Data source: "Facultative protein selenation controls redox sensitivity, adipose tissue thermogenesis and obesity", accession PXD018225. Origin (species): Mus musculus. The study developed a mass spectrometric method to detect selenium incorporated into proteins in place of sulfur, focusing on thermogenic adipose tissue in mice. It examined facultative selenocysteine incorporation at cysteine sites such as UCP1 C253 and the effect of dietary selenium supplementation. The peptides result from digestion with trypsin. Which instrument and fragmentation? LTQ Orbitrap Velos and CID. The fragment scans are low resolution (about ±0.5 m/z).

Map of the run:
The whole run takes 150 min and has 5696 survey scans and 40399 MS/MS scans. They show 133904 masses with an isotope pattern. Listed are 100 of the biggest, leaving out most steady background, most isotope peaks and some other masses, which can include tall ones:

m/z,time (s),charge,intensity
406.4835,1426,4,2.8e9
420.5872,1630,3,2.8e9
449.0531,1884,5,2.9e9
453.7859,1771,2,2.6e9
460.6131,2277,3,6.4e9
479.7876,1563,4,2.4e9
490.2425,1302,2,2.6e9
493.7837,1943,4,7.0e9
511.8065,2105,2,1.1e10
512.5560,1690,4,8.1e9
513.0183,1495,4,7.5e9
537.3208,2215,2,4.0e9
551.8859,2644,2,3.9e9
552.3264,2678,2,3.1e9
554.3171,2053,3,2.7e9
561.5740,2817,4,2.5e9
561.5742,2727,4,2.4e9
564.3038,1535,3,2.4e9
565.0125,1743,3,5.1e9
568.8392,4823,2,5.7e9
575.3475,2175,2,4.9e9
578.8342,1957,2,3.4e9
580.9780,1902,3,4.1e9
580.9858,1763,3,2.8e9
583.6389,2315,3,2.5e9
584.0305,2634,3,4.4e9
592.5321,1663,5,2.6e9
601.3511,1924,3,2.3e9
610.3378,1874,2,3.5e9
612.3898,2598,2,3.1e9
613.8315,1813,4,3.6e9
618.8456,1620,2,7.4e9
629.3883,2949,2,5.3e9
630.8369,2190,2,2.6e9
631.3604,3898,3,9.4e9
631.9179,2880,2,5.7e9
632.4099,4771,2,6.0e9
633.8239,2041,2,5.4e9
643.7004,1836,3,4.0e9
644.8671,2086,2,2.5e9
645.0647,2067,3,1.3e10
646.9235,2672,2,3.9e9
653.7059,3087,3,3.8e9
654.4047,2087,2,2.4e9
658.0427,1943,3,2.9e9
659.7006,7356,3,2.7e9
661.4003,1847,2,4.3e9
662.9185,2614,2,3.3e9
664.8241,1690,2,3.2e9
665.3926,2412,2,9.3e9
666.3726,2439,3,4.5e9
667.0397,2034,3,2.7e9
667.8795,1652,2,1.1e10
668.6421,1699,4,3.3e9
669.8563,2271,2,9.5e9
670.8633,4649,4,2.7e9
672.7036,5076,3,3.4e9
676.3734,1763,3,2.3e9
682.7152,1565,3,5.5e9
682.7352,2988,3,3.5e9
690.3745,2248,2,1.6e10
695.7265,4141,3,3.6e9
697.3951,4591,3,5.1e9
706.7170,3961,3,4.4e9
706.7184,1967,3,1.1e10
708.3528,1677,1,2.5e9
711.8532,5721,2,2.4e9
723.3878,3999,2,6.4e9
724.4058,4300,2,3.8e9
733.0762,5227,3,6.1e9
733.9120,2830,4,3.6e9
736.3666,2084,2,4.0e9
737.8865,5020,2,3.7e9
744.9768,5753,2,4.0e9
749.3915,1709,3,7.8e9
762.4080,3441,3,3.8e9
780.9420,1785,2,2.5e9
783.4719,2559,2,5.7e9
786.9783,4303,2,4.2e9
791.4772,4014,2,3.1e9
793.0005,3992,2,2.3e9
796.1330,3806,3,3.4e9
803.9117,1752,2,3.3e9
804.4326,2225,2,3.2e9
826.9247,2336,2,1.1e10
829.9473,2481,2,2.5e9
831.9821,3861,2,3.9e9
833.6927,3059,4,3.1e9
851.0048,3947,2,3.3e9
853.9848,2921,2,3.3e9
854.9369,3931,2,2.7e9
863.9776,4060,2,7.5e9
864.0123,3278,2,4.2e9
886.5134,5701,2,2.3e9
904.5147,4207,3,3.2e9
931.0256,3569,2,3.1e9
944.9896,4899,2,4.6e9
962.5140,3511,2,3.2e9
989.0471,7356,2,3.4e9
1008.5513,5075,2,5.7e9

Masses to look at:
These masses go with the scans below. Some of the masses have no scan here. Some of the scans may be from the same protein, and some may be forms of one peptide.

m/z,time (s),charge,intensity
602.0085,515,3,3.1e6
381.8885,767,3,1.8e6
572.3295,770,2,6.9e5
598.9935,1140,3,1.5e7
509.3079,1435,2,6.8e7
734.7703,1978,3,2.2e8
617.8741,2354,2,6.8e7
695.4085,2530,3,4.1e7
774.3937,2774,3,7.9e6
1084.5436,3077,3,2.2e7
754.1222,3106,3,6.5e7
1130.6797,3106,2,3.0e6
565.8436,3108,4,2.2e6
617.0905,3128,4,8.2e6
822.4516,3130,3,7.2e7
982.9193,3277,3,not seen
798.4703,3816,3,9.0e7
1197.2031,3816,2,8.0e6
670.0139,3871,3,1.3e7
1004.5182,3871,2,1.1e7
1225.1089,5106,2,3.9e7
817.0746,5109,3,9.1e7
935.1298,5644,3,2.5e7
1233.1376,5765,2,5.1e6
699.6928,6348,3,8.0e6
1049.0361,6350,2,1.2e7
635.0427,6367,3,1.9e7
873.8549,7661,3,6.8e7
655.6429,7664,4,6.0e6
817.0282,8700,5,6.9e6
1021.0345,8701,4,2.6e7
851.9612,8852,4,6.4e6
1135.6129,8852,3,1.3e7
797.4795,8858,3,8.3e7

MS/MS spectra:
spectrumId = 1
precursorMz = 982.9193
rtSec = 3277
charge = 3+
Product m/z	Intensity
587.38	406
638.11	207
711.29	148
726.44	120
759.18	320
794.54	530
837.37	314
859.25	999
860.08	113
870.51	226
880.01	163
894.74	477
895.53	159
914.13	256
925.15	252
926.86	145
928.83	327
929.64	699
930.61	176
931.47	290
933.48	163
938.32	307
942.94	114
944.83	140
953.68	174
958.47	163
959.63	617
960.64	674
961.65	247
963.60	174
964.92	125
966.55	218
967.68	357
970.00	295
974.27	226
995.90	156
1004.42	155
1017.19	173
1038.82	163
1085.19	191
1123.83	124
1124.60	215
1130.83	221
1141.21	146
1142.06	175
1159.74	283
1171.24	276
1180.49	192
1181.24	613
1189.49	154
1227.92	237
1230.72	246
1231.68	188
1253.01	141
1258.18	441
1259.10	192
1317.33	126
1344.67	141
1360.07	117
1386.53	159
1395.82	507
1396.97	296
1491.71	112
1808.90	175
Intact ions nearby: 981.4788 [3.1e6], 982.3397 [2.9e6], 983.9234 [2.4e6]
ID: [TMT6plex]-K[TMT6plex]PYVVNDLEAEASLPEK[TMT6plex]K[TMT6plex]
Match probability: 99%
Annotation: 587.38 -> b1, 638.11 -> b7^2, 759.18 -> b9^2, 794.54 -> b10^2, 837.37 -> y11^2, 859.25 -> b11^2, 894.74 -> y12^2 or b12^2, 938.32 -> b13^2, 959.63 -> y4, 1159.74 -> y6 or b6, 1230.72 -> y7, 1231.68 -> y7 13C

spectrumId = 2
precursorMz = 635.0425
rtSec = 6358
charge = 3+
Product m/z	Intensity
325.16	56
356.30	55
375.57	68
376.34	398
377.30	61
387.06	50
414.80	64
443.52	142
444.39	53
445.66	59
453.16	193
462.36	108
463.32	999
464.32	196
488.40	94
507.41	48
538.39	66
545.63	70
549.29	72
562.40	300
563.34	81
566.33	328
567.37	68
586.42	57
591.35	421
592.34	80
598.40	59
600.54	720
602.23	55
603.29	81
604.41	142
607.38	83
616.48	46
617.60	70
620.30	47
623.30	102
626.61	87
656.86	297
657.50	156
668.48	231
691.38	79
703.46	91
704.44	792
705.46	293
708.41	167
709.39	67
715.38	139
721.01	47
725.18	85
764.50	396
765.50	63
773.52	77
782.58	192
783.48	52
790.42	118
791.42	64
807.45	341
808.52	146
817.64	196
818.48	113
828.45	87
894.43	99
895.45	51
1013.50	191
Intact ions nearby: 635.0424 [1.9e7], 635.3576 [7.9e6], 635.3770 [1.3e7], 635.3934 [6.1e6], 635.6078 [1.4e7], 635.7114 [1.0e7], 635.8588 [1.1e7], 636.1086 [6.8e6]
ID: [TMT6plex]-DSLAVLGQWIQSK[TMT6plex]
Match probability: 99%
Annotation: 376.34 -> y1, 377.30 -> y1 13C, 414.80 -> b6^2, 443.52 -> b7^2, 463.32 -> y2, 464.32 -> y2 13C, 507.41 -> b8^2, 538.39 -> y7^2, 591.35 -> y3, 592.34 -> y3 13C, 598.40 -> b4-18, 600.54 -> b9^2, 616.48 -> b4, 656.86 -> b10^2, 704.44 -> y4, 705.46 -> y4 13C, 715.38 -> b5, 721.01 -> b11^2, 764.50 -> b12^2, 828.45 -> b6, 1013.50 -> b8

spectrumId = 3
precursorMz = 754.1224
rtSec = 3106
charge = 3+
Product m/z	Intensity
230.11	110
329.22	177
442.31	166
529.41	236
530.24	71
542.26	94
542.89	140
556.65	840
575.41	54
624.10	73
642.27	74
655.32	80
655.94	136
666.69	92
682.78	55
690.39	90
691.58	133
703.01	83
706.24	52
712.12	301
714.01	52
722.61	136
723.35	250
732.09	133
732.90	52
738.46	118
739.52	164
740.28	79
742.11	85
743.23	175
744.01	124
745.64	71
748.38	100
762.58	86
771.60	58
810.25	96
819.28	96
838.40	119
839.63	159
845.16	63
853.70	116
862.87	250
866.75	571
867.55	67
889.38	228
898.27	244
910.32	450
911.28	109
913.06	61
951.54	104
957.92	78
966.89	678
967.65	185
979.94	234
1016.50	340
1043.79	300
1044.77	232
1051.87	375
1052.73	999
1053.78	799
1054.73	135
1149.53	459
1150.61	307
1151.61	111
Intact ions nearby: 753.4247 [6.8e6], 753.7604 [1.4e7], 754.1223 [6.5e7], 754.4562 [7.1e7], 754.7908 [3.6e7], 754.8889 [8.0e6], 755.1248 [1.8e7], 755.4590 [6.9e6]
ID: [TMT6plex]-VLSPQK[TMT6plex]PTITLSAYQR
Match probability: 99%
Annotation: 329.22 -> b1, 442.31 -> b2, 529.41 -> b3, 530.24 -> b3 13C, 556.65 -> b6^2, 575.41 -> y10^2, 655.32 -> b8^2, 703.01 -> b9-18^2, 712.12 -> b9^2, 748.38 -> p-18^3, 762.58 -> b10^2, 810.25 -> b11-18^2, 819.28 -> b11^2, 838.40 -> y7, 853.70 -> b12-18^2, 862.87 -> b12^2, 866.75 -> y13^2, 898.27 -> b13^2, 910.32 -> y14^2, 951.54 -> y8, 966.89 -> y15^2, 979.94 -> b14^2, 1043.79 -> b15^2, 1052.73 -> y9, 1053.78 -> y9 13C, 1149.53 -> y10, 1150.61 -> y10 13C

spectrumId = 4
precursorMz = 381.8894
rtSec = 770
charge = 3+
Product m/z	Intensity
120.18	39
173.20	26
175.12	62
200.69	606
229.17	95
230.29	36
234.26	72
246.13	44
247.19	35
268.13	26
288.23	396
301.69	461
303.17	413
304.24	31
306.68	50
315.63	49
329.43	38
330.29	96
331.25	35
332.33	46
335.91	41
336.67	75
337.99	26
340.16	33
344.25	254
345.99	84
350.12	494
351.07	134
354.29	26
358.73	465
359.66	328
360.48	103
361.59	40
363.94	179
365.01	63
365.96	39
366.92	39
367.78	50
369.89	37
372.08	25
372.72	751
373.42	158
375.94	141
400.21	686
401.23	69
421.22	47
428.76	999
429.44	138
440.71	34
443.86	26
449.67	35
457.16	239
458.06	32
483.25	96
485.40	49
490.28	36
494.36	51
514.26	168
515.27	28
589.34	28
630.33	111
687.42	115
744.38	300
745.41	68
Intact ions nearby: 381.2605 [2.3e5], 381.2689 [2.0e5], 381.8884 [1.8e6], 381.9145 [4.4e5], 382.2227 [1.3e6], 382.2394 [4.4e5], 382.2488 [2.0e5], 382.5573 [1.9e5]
ID: [TMT6plex]-GIVGMPGQR
Match probability: 95%
Annotation: 175.12 -> y1, 229.17 -> y4^2, 303.17 -> y2, 344.25 -> b5^2, 372.72 -> y7^2, 375.94 -> p-18^3, 400.21 -> b2, 401.23 -> b2 13C, 429.44 -> y8^2, 457.16 -> y4, 458.06 -> y4 13C, 687.42 -> b5, 744.38 -> y7, 745.41 -> y7 13C

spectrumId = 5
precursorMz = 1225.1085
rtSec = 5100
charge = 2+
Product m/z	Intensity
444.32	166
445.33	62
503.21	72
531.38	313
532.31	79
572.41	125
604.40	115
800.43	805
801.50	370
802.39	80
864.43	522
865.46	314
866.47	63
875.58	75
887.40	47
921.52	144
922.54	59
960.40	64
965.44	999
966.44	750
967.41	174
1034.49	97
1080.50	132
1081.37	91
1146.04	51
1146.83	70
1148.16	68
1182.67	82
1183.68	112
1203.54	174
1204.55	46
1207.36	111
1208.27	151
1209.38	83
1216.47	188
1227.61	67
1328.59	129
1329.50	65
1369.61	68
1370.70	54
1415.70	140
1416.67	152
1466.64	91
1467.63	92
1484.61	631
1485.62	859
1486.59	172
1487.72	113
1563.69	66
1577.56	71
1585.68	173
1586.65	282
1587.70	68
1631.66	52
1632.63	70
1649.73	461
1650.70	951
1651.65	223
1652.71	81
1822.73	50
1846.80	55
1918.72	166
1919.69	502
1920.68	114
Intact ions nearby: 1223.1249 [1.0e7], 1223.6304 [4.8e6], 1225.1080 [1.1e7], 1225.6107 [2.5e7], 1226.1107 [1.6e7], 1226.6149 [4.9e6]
ID: [TMT6plex]-TLSPGDSFSTFDTPYC[Nethylmaleimide]K[TMT6plex]
Match probability: 99%
Annotation: 444.32 -> b2, 445.33 -> b2 13C, 503.21 -> a3, 531.38 -> b3, 532.31 -> b3 13C, 604.40 -> y2, 800.43 -> b6, 801.50 -> b6 13C, 864.43 -> y4, 865.46 -> y4 13C, 887.40 -> b7, 960.40 -> y14^2, 965.44 -> y5, 966.44 -> y5 13C, 1034.49 -> b8, 1080.50 -> y6, 1081.37 -> y6 13C, 1227.61 -> y7, 1328.59 -> y8, 1329.50 -> y8 13C, 1369.61 -> b11, 1370.70 -> b11 13C, 1415.70 -> y9, 1416.67 -> y9 13C, 1466.64 -> b12-18, 1484.61 -> b12, 1585.68 -> b13, 1631.66 -> y11-18, 1632.63 -> y11-17, 1649.73 -> y11, 1918.72 -> y14

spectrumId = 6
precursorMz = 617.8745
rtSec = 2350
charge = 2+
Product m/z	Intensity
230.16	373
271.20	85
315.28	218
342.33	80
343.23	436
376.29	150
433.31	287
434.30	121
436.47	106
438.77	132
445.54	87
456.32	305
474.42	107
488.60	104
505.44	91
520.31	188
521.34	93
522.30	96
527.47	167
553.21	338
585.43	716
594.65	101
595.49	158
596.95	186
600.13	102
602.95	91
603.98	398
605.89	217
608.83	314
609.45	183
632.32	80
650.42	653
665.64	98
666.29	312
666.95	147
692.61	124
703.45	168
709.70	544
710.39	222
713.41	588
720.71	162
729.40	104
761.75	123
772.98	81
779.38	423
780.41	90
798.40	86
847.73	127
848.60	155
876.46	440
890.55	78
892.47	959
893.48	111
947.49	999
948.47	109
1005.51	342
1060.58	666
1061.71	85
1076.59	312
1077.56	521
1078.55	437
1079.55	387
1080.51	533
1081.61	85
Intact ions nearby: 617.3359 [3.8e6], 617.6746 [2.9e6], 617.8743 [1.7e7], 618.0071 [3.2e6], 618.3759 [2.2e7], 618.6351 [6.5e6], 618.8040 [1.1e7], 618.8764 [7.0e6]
ID: [TMT6plex]-LIEQYALR
Match probability: 99%
Annotation: 271.20 -> y2-17, 315.28 -> a1, 343.23 -> b1, 456.32 -> b2, 522.30 -> y4, 585.43 -> b3, 608.83 -> p-18^2, 650.42 -> y5, 713.41 -> b4, 779.38 -> y6, 780.41 -> y6 13C, 876.46 -> b5, 892.47 -> y7, 893.48 -> y7 13C, 947.49 -> b6, 948.47 -> b6 13C, 1060.58 -> b7, 1061.71 -> b7 13C

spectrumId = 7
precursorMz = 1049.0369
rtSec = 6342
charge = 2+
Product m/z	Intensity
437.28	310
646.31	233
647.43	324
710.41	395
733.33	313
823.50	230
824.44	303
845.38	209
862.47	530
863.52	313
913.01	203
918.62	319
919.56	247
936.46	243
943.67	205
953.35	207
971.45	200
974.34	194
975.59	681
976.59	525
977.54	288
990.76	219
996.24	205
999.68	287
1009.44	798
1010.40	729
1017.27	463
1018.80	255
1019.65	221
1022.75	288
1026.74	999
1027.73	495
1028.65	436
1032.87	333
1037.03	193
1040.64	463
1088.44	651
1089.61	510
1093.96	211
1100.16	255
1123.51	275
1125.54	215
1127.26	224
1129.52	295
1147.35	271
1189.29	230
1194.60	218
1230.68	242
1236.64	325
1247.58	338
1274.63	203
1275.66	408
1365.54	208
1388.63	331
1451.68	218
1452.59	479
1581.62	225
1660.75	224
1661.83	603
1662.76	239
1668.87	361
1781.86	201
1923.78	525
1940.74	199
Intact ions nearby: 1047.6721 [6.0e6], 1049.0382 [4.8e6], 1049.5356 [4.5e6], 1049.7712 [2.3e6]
ID: [TMT6plex]-SLSESELIGELSADFDR
Match probability: 99%
Annotation: 437.28 -> y3, 646.31 -> b4, 710.41 -> y6, 733.33 -> b5, 823.50 -> y7, 862.47 -> b6, 863.52 -> b6 13C, 975.59 -> b7, 976.59 -> b7 13C, 1009.44 -> y9, 1274.63 -> b10, 1451.68 -> y13, 1660.75 -> b14

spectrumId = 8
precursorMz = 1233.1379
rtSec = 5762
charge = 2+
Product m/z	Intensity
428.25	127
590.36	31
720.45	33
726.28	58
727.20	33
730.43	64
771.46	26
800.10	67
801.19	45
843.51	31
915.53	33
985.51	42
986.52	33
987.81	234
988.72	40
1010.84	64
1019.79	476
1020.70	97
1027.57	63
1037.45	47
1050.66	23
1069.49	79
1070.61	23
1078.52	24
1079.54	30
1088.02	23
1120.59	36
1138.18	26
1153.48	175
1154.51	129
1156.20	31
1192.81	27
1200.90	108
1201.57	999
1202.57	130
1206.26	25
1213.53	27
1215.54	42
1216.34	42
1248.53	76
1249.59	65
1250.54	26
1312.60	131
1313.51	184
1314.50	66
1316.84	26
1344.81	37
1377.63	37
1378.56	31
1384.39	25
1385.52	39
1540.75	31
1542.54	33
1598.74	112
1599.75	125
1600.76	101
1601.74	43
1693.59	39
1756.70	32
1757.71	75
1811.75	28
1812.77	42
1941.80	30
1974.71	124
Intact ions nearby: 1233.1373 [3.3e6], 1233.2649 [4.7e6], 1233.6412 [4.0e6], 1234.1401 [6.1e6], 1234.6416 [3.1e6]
ID: [TMT6plex]-VVPPSPMTDPTMLTDM[Oxidation]MK[TMT6plex]
Match probability: 45%
Alternative assignments: [TMT6plex]-VVPPSPMTDPTMLTDMM[Oxidation]K[TMT6plex] - 35%; [TMT6plex]-VVPPSPMTDPTM[Oxidation]LTDMMK[TMT6plex] - 10%
The peaks do not settle the modification site.
Annotation under the best match: 428.25 -> b2, 1019.79 -> y16^2, 1153.48 -> b9, 1154.51 -> b9 13C, 1215.54 -> y8, 1312.60 -> y9, 1756.70 -> y13, 1811.75 -> b15

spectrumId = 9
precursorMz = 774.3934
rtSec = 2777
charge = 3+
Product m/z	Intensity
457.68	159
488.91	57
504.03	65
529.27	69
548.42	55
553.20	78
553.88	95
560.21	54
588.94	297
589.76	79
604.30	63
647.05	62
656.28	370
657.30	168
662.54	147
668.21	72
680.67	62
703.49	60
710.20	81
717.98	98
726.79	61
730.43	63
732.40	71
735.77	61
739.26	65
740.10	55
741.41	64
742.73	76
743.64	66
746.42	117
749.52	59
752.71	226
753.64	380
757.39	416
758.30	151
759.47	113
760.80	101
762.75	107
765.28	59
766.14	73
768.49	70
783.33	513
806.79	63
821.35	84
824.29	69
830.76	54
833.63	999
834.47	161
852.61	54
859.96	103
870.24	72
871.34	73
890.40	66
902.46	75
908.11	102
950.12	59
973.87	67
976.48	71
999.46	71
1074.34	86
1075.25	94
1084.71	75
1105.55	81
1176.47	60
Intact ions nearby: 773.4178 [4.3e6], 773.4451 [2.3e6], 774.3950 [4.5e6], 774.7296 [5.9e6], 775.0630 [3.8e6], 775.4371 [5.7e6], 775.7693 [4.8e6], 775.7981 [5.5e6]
ID: [TMT6plex]-ASDSTDAVEAFQLTPQQQR
Match probability: 90%
Annotation: 588.94 -> b10^2, 656.28 -> y5, 657.30 -> y5 13C, 662.54 -> b11^2, 757.39 -> y6, 783.33 -> b13^2, 833.63 -> b14^2, 976.48 -> b8, 1074.34 -> b18^2, 1105.55 -> b9, 1176.47 -> b10

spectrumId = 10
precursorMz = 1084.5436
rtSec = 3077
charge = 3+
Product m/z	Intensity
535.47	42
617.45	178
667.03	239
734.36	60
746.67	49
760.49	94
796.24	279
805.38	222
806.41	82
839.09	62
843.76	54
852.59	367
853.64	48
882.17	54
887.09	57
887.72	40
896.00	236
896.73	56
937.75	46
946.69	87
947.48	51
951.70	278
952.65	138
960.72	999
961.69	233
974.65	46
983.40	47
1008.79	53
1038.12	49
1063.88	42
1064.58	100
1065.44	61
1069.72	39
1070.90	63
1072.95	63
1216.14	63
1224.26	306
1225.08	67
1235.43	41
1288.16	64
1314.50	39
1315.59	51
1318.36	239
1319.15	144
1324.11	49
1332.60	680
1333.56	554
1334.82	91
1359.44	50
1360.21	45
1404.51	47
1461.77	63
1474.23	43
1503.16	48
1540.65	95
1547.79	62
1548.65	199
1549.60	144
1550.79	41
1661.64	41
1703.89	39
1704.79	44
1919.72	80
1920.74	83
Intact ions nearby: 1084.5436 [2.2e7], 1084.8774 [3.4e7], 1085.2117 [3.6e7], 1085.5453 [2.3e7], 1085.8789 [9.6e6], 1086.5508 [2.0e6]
ID: [TMT6plex]-TNGDK[TMT6plex]IGC[Nethylmaleimide]FALSEPGNGSDAGAASTTAR
Match probability: 99%
Annotation: 617.45 -> b4, 667.03 -> y15^2, 734.36 -> y8, 760.49 -> b9^2, 796.24 -> b10^2, 805.38 -> y9, 806.41 -> y9 13C, 852.59 -> b11^2, 896.00 -> b12^2, 946.69 -> a5, 951.70 -> b13-18^2, 960.72 -> b13^2, 1064.58 -> y12, 1065.44 -> y12 13C, 1069.72 -> b6-18, 1224.26 -> b19^2, 1235.43 -> y14, 1288.16 -> b21^2, 1318.36 -> y24^2, 1332.60 -> y15, 1333.56 -> y15 13C, 1359.44 -> b23^2, 1548.65 -> y17, 1549.60 -> y17 13C, 1661.64 -> y18, 1703.89 -> b11, 1704.79 -> b11 13C

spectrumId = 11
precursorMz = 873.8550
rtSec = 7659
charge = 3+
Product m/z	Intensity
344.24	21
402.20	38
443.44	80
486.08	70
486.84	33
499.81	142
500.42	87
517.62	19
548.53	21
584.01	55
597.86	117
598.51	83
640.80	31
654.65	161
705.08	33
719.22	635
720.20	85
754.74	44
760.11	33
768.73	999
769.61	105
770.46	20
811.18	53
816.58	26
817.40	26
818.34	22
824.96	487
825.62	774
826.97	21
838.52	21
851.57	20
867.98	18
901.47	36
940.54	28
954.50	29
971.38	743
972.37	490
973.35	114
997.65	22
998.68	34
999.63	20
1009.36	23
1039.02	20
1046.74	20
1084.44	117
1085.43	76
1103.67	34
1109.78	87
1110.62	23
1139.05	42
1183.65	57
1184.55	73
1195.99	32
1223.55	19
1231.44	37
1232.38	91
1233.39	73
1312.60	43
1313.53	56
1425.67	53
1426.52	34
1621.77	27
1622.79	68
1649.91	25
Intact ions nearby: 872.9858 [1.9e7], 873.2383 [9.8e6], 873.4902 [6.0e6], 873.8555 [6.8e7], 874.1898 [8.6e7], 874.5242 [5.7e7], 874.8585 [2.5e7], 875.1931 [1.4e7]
ID: [TMT6plex]-NALK[TMT6plex]LPVLEVLPGGGWDNLR
Match probability: 99%
Annotation: 344.24 -> b1, 402.20 -> y3, 443.44 -> b4^2, 499.81 -> b5^2, 548.53 -> b6^2, 597.86 -> b7^2, 654.65 -> b8^2, 719.22 -> b9^2, 768.73 -> b10^2, 817.40 -> y7, 824.96 -> b11^2, 971.38 -> y9, 972.37 -> y9 13C, 998.68 -> b5, 999.63 -> b5 13C, 1046.74 -> y17^2, 1084.44 -> y10, 1085.43 -> y10 13C, 1109.78 -> b17^2, 1183.65 -> y11, 1312.60 -> y12, 1425.67 -> y13, 1426.52 -> y13 13C, 1621.77 -> y15

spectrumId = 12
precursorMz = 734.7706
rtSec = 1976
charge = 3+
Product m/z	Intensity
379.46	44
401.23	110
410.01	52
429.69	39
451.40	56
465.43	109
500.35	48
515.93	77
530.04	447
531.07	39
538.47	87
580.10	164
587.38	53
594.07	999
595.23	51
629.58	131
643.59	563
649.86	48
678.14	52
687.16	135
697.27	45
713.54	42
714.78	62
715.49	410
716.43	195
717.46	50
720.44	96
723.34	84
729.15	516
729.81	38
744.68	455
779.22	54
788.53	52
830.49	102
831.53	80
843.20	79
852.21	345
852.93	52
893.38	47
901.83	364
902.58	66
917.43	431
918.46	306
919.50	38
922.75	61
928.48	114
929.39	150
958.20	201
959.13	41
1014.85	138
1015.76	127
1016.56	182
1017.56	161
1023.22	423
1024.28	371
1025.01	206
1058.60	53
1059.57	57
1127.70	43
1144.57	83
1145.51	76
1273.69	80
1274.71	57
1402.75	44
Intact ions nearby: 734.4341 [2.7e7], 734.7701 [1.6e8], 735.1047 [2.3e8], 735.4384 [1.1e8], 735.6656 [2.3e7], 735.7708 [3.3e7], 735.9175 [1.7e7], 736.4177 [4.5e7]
ID: [TMT6plex]-K[TMT6plex]LTQEQVSDSQVLIR
Match probability: 99%
Annotation: 401.23 -> y3, 465.43 -> b4^2, 500.35 -> y4, 530.04 -> b5^2, 587.38 -> b1, 594.07 -> b6^2, 643.59 -> b7^2, 687.16 -> b8^2, 715.49 -> y6, 716.43 -> y6 13C, 744.68 -> b9^2, 830.49 -> y7, 852.21 -> b11^2, 901.83 -> b12^2, 917.43 -> y8, 918.46 -> y8 13C, 958.20 -> b13^2, 1014.85 -> b14^2, 1016.56 -> y9, 1058.60 -> b5, 1144.57 -> y10, 1145.51 -> y10 13C, 1273.69 -> y11, 1274.71 -> y11 13C

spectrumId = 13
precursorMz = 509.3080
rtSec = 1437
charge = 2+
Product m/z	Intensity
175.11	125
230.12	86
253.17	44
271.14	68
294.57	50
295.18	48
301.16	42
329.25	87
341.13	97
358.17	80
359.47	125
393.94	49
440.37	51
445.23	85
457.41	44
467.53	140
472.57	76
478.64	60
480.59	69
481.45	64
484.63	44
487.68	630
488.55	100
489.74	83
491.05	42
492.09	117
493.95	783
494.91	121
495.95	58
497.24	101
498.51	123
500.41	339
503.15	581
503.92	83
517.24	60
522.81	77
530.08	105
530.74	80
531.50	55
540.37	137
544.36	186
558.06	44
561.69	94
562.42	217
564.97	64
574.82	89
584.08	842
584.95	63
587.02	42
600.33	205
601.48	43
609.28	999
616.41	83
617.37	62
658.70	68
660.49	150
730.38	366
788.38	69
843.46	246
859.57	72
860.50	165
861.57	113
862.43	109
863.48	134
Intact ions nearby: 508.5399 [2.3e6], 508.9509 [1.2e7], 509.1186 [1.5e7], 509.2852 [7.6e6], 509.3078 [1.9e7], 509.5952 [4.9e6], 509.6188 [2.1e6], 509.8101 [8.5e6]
ID: no reliable match

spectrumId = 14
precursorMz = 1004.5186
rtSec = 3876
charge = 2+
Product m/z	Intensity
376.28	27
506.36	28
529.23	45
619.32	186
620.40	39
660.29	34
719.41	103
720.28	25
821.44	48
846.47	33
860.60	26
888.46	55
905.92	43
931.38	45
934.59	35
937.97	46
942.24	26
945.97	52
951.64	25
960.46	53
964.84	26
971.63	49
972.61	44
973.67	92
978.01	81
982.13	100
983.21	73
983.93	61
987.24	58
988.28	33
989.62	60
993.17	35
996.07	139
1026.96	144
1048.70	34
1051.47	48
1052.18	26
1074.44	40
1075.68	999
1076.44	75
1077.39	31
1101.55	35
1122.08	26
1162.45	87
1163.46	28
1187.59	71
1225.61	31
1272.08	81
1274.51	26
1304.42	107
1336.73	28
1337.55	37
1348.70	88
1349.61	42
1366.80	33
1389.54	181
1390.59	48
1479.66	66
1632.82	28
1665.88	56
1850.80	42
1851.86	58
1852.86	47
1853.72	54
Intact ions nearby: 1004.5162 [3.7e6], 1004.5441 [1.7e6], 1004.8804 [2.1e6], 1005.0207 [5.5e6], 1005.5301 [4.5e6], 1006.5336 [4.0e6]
ID: [TMT6plex]-LGEMWNNLSDNEK[TMT6plex]
Match probability: 99%
Annotation: 376.28 -> y1, 529.23 -> b3, 619.32 -> y3, 620.40 -> y3 13C, 660.29 -> b4, 821.44 -> y5, 846.47 -> b5, 934.59 -> y6, 960.46 -> b6, 1074.44 -> b7, 1162.45 -> y8, 1163.46 -> y8 13C, 1187.59 -> b8, 1274.51 -> b9, 1348.70 -> y9, 1349.61 -> y9 13C, 1389.54 -> b10, 1390.59 -> b10 13C, 1479.66 -> y10, 1632.82 -> b12, 1665.88 -> y12

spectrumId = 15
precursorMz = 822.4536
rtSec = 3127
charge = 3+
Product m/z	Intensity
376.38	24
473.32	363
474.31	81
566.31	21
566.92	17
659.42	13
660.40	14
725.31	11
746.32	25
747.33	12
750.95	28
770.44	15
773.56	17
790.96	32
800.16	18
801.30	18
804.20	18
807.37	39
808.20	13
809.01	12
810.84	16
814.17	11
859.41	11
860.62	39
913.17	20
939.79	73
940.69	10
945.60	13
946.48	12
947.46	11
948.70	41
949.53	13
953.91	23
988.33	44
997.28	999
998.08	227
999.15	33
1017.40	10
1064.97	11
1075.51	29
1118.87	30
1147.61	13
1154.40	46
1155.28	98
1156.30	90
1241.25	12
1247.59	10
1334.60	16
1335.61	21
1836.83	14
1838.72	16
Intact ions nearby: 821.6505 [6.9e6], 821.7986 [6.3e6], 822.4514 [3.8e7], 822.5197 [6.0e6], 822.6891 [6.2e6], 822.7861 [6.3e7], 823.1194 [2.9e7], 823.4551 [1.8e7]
ID: [TMT6plex]-SGWGELSASTEWK[TMT6plex]DPK[TMT6plex]
Match probability: 99%
Annotation: 376.38 -> y1, 473.32 -> y2, 474.31 -> y2 13C, 566.31 -> y5^2, 746.32 -> b5, 747.33 -> b5 13C, 860.62 -> y11^2, 939.79 -> b13^2, 953.91 -> y13^2, 997.28 -> b14^2, 1075.51 -> y15^2, 1334.60 -> b11

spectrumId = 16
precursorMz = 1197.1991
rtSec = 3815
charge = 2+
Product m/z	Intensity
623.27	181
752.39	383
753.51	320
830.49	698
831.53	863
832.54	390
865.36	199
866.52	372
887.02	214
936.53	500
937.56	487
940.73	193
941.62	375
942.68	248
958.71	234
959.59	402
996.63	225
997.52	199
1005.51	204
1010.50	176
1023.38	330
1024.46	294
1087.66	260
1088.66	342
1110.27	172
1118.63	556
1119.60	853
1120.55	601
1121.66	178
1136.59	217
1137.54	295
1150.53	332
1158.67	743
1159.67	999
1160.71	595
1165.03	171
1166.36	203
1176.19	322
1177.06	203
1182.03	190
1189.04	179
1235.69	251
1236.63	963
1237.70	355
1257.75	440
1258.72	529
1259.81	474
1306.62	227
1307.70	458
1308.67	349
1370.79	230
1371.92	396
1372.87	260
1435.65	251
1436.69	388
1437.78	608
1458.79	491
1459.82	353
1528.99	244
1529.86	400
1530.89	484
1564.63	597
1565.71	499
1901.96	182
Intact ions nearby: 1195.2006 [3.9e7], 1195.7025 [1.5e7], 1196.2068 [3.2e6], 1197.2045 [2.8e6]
ID: [TMT6plex]-TYEEIASLVAEQPK[TMT6plex]K[TMT6plex]
Match probability: 99%
Annotation: 623.27 -> b3, 752.39 -> b4, 830.49 -> y3, 865.36 -> b5, 936.53 -> b6, 940.73 -> y4-18, 958.71 -> y4, 1005.51 -> b7-18, 1023.38 -> b7, 1087.66 -> y5, 1136.59 -> b8, 1158.67 -> y6, 1189.04 -> p-17^2, 1235.69 -> b9, 1257.75 -> y7, 1306.62 -> b10, 1370.79 -> y8, 1435.65 -> b11, 1528.99 -> y10

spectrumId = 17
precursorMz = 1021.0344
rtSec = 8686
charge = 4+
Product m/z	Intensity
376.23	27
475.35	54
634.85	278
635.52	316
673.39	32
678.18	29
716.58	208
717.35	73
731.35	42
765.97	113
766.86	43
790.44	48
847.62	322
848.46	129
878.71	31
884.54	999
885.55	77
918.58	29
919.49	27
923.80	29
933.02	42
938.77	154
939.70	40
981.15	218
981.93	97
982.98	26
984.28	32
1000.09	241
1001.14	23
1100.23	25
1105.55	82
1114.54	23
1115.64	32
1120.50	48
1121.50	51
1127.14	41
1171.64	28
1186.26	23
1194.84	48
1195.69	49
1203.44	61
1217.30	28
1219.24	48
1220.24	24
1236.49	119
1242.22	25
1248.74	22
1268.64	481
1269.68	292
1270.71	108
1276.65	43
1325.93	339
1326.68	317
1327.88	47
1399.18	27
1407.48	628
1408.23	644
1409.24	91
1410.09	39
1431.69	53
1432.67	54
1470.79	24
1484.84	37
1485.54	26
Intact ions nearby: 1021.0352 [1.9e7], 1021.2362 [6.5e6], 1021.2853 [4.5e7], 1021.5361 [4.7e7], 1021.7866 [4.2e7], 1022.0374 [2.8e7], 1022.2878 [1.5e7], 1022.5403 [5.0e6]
ID: [TMT6plex]-GFFNALHSELGQYPGITFC[Nethylmaleimide]NVYPGPVQSDIVK[TMT6plex]
Match probability: 90%
Annotation: 376.23 -> y1, 475.35 -> y2, 634.85 -> y10^2, 673.39 -> b10^2, 678.18 -> b4-17, 716.58 -> y11^2, 765.97 -> b12^2 or y12^2, 790.44 -> y5, 847.62 -> b13^2, 918.58 -> y6, 981.15 -> b16^2, 1105.55 -> b18^2, 1114.54 -> y8, 1171.64 -> y9, 1194.84 -> y19^2, 1219.24 -> b19^2, 1268.64 -> y10, 1269.68 -> y10 13C, 1325.93 -> b21^2, 1407.48 -> b22^2, 1431.69 -> y11, 1432.67 -> y11 13C

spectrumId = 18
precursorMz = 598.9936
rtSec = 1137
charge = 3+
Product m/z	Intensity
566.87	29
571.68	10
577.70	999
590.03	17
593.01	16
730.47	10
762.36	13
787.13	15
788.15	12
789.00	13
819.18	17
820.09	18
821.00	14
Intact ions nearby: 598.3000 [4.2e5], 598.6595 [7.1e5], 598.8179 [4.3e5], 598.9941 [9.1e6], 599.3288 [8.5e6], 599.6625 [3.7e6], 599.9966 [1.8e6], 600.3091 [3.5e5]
ID: [TMT6plex]-ETQSM[Oxidation]AWSK[TMT6plex]PR
Match probability: 60%
Annotation: no assignments

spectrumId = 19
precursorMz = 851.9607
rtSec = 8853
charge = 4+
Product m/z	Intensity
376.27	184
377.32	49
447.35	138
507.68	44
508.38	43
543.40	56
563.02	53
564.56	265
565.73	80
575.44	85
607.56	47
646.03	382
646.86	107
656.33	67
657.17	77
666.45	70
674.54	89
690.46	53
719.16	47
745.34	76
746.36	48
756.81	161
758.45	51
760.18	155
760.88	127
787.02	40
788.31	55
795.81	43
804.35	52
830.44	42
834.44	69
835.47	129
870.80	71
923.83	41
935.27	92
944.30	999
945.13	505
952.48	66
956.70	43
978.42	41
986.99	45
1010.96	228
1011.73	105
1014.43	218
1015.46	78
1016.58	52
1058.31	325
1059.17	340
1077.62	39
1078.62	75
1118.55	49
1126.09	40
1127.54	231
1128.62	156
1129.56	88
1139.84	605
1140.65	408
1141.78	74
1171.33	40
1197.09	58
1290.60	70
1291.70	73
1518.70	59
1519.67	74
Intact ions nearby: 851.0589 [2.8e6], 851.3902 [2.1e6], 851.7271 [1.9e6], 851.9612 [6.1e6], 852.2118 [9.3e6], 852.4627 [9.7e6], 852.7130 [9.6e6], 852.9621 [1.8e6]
ID: [TMT6plex]-EAILNDEIYC[Nethylmaleimide]PPETAVLLASYAVQAK[TMT6plex]
Match probability: 90%
Annotation: 376.27 -> y1, 377.32 -> y1 13C, 447.35 -> y2, 543.40 -> b3, 564.56 -> b8^2, 575.44 -> y3, 646.03 -> b9^2, 674.54 -> y4, 745.34 -> y5, 746.36 -> y5 13C, 760.18 -> b10^2, 935.27 -> y16-18^2, 944.30 -> y16^2, 1014.43 -> b7, 1015.46 -> b7 13C, 1058.31 -> y17^2, 1127.54 -> b8, 1128.62 -> b8 13C, 1139.84 -> y18^2, 1290.60 -> b9, 1518.70 -> b10

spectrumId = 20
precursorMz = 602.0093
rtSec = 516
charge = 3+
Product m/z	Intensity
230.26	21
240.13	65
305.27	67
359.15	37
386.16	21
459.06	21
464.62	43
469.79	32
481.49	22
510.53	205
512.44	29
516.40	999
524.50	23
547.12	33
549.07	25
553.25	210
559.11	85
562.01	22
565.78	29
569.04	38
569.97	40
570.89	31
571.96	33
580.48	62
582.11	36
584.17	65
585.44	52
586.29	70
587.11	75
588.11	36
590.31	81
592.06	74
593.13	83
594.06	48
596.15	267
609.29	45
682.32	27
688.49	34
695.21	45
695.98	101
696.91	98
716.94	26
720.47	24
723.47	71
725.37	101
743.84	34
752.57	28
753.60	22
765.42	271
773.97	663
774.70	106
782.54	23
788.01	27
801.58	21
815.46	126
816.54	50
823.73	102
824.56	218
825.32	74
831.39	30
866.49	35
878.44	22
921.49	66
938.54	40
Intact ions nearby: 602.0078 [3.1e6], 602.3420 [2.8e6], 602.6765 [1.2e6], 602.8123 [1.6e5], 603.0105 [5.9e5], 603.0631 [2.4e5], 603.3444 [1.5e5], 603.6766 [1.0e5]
ID: [Acetyl]-SQPGPK[TMT6plex]PAASPRPSR
Match probability: 99%
Annotation: 240.13 -> b2-18, 359.15 -> y3, 469.79 -> y9^2, 516.40 -> y13^3, 553.25 -> b9^2 or y14-18^3, 559.11 -> y14^3, 596.15 -> p-18^3, 725.37 -> y12^2, 765.42 -> y13-17^2 or y13-18^2, 773.97 -> y13^2, 815.46 -> b14^2, 866.49 -> b6, 938.54 -> y9

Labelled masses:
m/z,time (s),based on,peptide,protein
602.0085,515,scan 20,[Acetyl]-SQPGPK[TMT6plex]PAASPRPSR,Cast
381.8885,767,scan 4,[TMT6plex]-GIVGMPGQR,Col5a2
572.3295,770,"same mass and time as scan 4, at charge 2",[TMT6plex]-GIVGMPGQR,Col5a2
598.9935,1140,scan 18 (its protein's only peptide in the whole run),[TMT6plex]-ETQSM[Oxidation]AWSK[TMT6plex]PR (uncertain),"Timm23, if the peptide is right (rests on one peptide)"
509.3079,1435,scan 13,no label,-
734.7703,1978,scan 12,[TMT6plex]-K[TMT6plex]LTQEQVSDSQVLIR,Emc3
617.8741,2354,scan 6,[TMT6plex]-LIEQYALR,Txlng
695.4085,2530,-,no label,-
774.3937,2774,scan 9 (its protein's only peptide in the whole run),[TMT6plex]-ASDSTDAVEAFQLTPQQQR,Uhrf2 (rests on one peptide)
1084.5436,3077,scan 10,[TMT6plex]-TNGDK[TMT6plex]IGC[Nethylmaleimide]FALSEPGNGSDAGAASTTAR,Acads
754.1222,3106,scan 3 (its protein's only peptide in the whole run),[TMT6plex]-VLSPQK[TMT6plex]PTITLSAYQR,Nup88 (rests on one peptide)
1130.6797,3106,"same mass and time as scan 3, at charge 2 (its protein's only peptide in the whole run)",[TMT6plex]-VLSPQK[TMT6plex]PTITLSAYQR,Nup88 (rests on one peptide)
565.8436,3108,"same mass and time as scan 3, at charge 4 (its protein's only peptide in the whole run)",[TMT6plex]-VLSPQK[TMT6plex]PTITLSAYQR,Nup88 (rests on one peptide)
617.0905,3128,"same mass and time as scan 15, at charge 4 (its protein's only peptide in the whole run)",[TMT6plex]-SGWGELSASTEWK[TMT6plex]DPK[TMT6plex],Tnrc6b (rests on one peptide)
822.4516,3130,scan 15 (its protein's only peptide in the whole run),[TMT6plex]-SGWGELSASTEWK[TMT6plex]DPK[TMT6plex],Tnrc6b (rests on one peptide)
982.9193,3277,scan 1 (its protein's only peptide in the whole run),[TMT6plex]-K[TMT6plex]PYVVNDLEAEASLPEK[TMT6plex]K[TMT6plex],Nop16 (rests on one peptide)
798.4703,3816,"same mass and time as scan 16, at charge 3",[TMT6plex]-TYEEIASLVAEQPK[TMT6plex]K[TMT6plex],Snx9
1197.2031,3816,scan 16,[TMT6plex]-TYEEIASLVAEQPK[TMT6plex]K[TMT6plex],Snx9
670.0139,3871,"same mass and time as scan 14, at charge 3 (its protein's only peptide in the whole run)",[TMT6plex]-LGEMWNNLSDNEK[TMT6plex],Hmgb3 (rests on one peptide)
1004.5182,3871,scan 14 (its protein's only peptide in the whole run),[TMT6plex]-LGEMWNNLSDNEK[TMT6plex],Hmgb3 (rests on one peptide)
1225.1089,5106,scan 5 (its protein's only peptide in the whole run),[TMT6plex]-TLSPGDSFSTFDTPYC[Nethylmaleimide]K[TMT6plex],Nit2 (rests on one peptide)
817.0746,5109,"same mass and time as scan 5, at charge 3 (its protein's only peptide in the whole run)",[TMT6plex]-TLSPGDSFSTFDTPYC[Nethylmaleimide]K[TMT6plex],Nit2 (rests on one peptide)
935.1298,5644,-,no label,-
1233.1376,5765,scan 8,[TMT6plex]-VVPPSPMTDPTMLTDM[Oxidation]MK[TMT6plex] (site uncertain),Emc3
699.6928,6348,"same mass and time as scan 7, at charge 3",[TMT6plex]-SLSESELIGELSADFDR,Cast
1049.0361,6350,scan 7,[TMT6plex]-SLSESELIGELSADFDR,Cast
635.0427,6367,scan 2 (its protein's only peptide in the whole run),[TMT6plex]-DSLAVLGQWIQSK[TMT6plex],Oma1 (rests on one peptide)
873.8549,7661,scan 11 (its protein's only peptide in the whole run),[TMT6plex]-NALK[TMT6plex]LPVLEVLPGGGWDNLR,Mpeg1 (rests on one peptide)
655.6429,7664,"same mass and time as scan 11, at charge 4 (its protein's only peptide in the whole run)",[TMT6plex]-NALK[TMT6plex]LPVLEVLPGGGWDNLR,Mpeg1 (rests on one peptide)
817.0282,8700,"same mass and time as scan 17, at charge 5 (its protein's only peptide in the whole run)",[TMT6plex]-GFFNALHSELGQYPGITFC[Nethylmaleimide]NVYPGPVQSDIVK[TMT6plex],Dhrs7 (rests on one peptide)
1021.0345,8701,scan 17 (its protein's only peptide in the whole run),[TMT6plex]-GFFNALHSELGQYPGITFC[Nethylmaleimide]NVYPGPVQSDIVK[TMT6plex],Dhrs7 (rests on one peptide)
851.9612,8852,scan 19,[TMT6plex]-EAILNDEIYC[Nethylmaleimide]PPETAVLLASYAVQAK[TMT6plex],Rdx
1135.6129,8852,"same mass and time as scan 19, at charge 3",[TMT6plex]-EAILNDEIYC[Nethylmaleimide]PPETAVLLASYAVQAK[TMT6plex],Rdx
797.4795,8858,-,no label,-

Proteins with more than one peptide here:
- Scans 7 and 20: 2 peptides of Calpastatin (Cast, P51125). These scans cover residues 2-16 and 442-458 of its 788 residues.
- Scans 8 and 12: 2 peptides of ER membrane protein complex subunit 3 (Emc3, Q99KI3). These scans cover residues 43-57 and 95-112 of its 261 residues.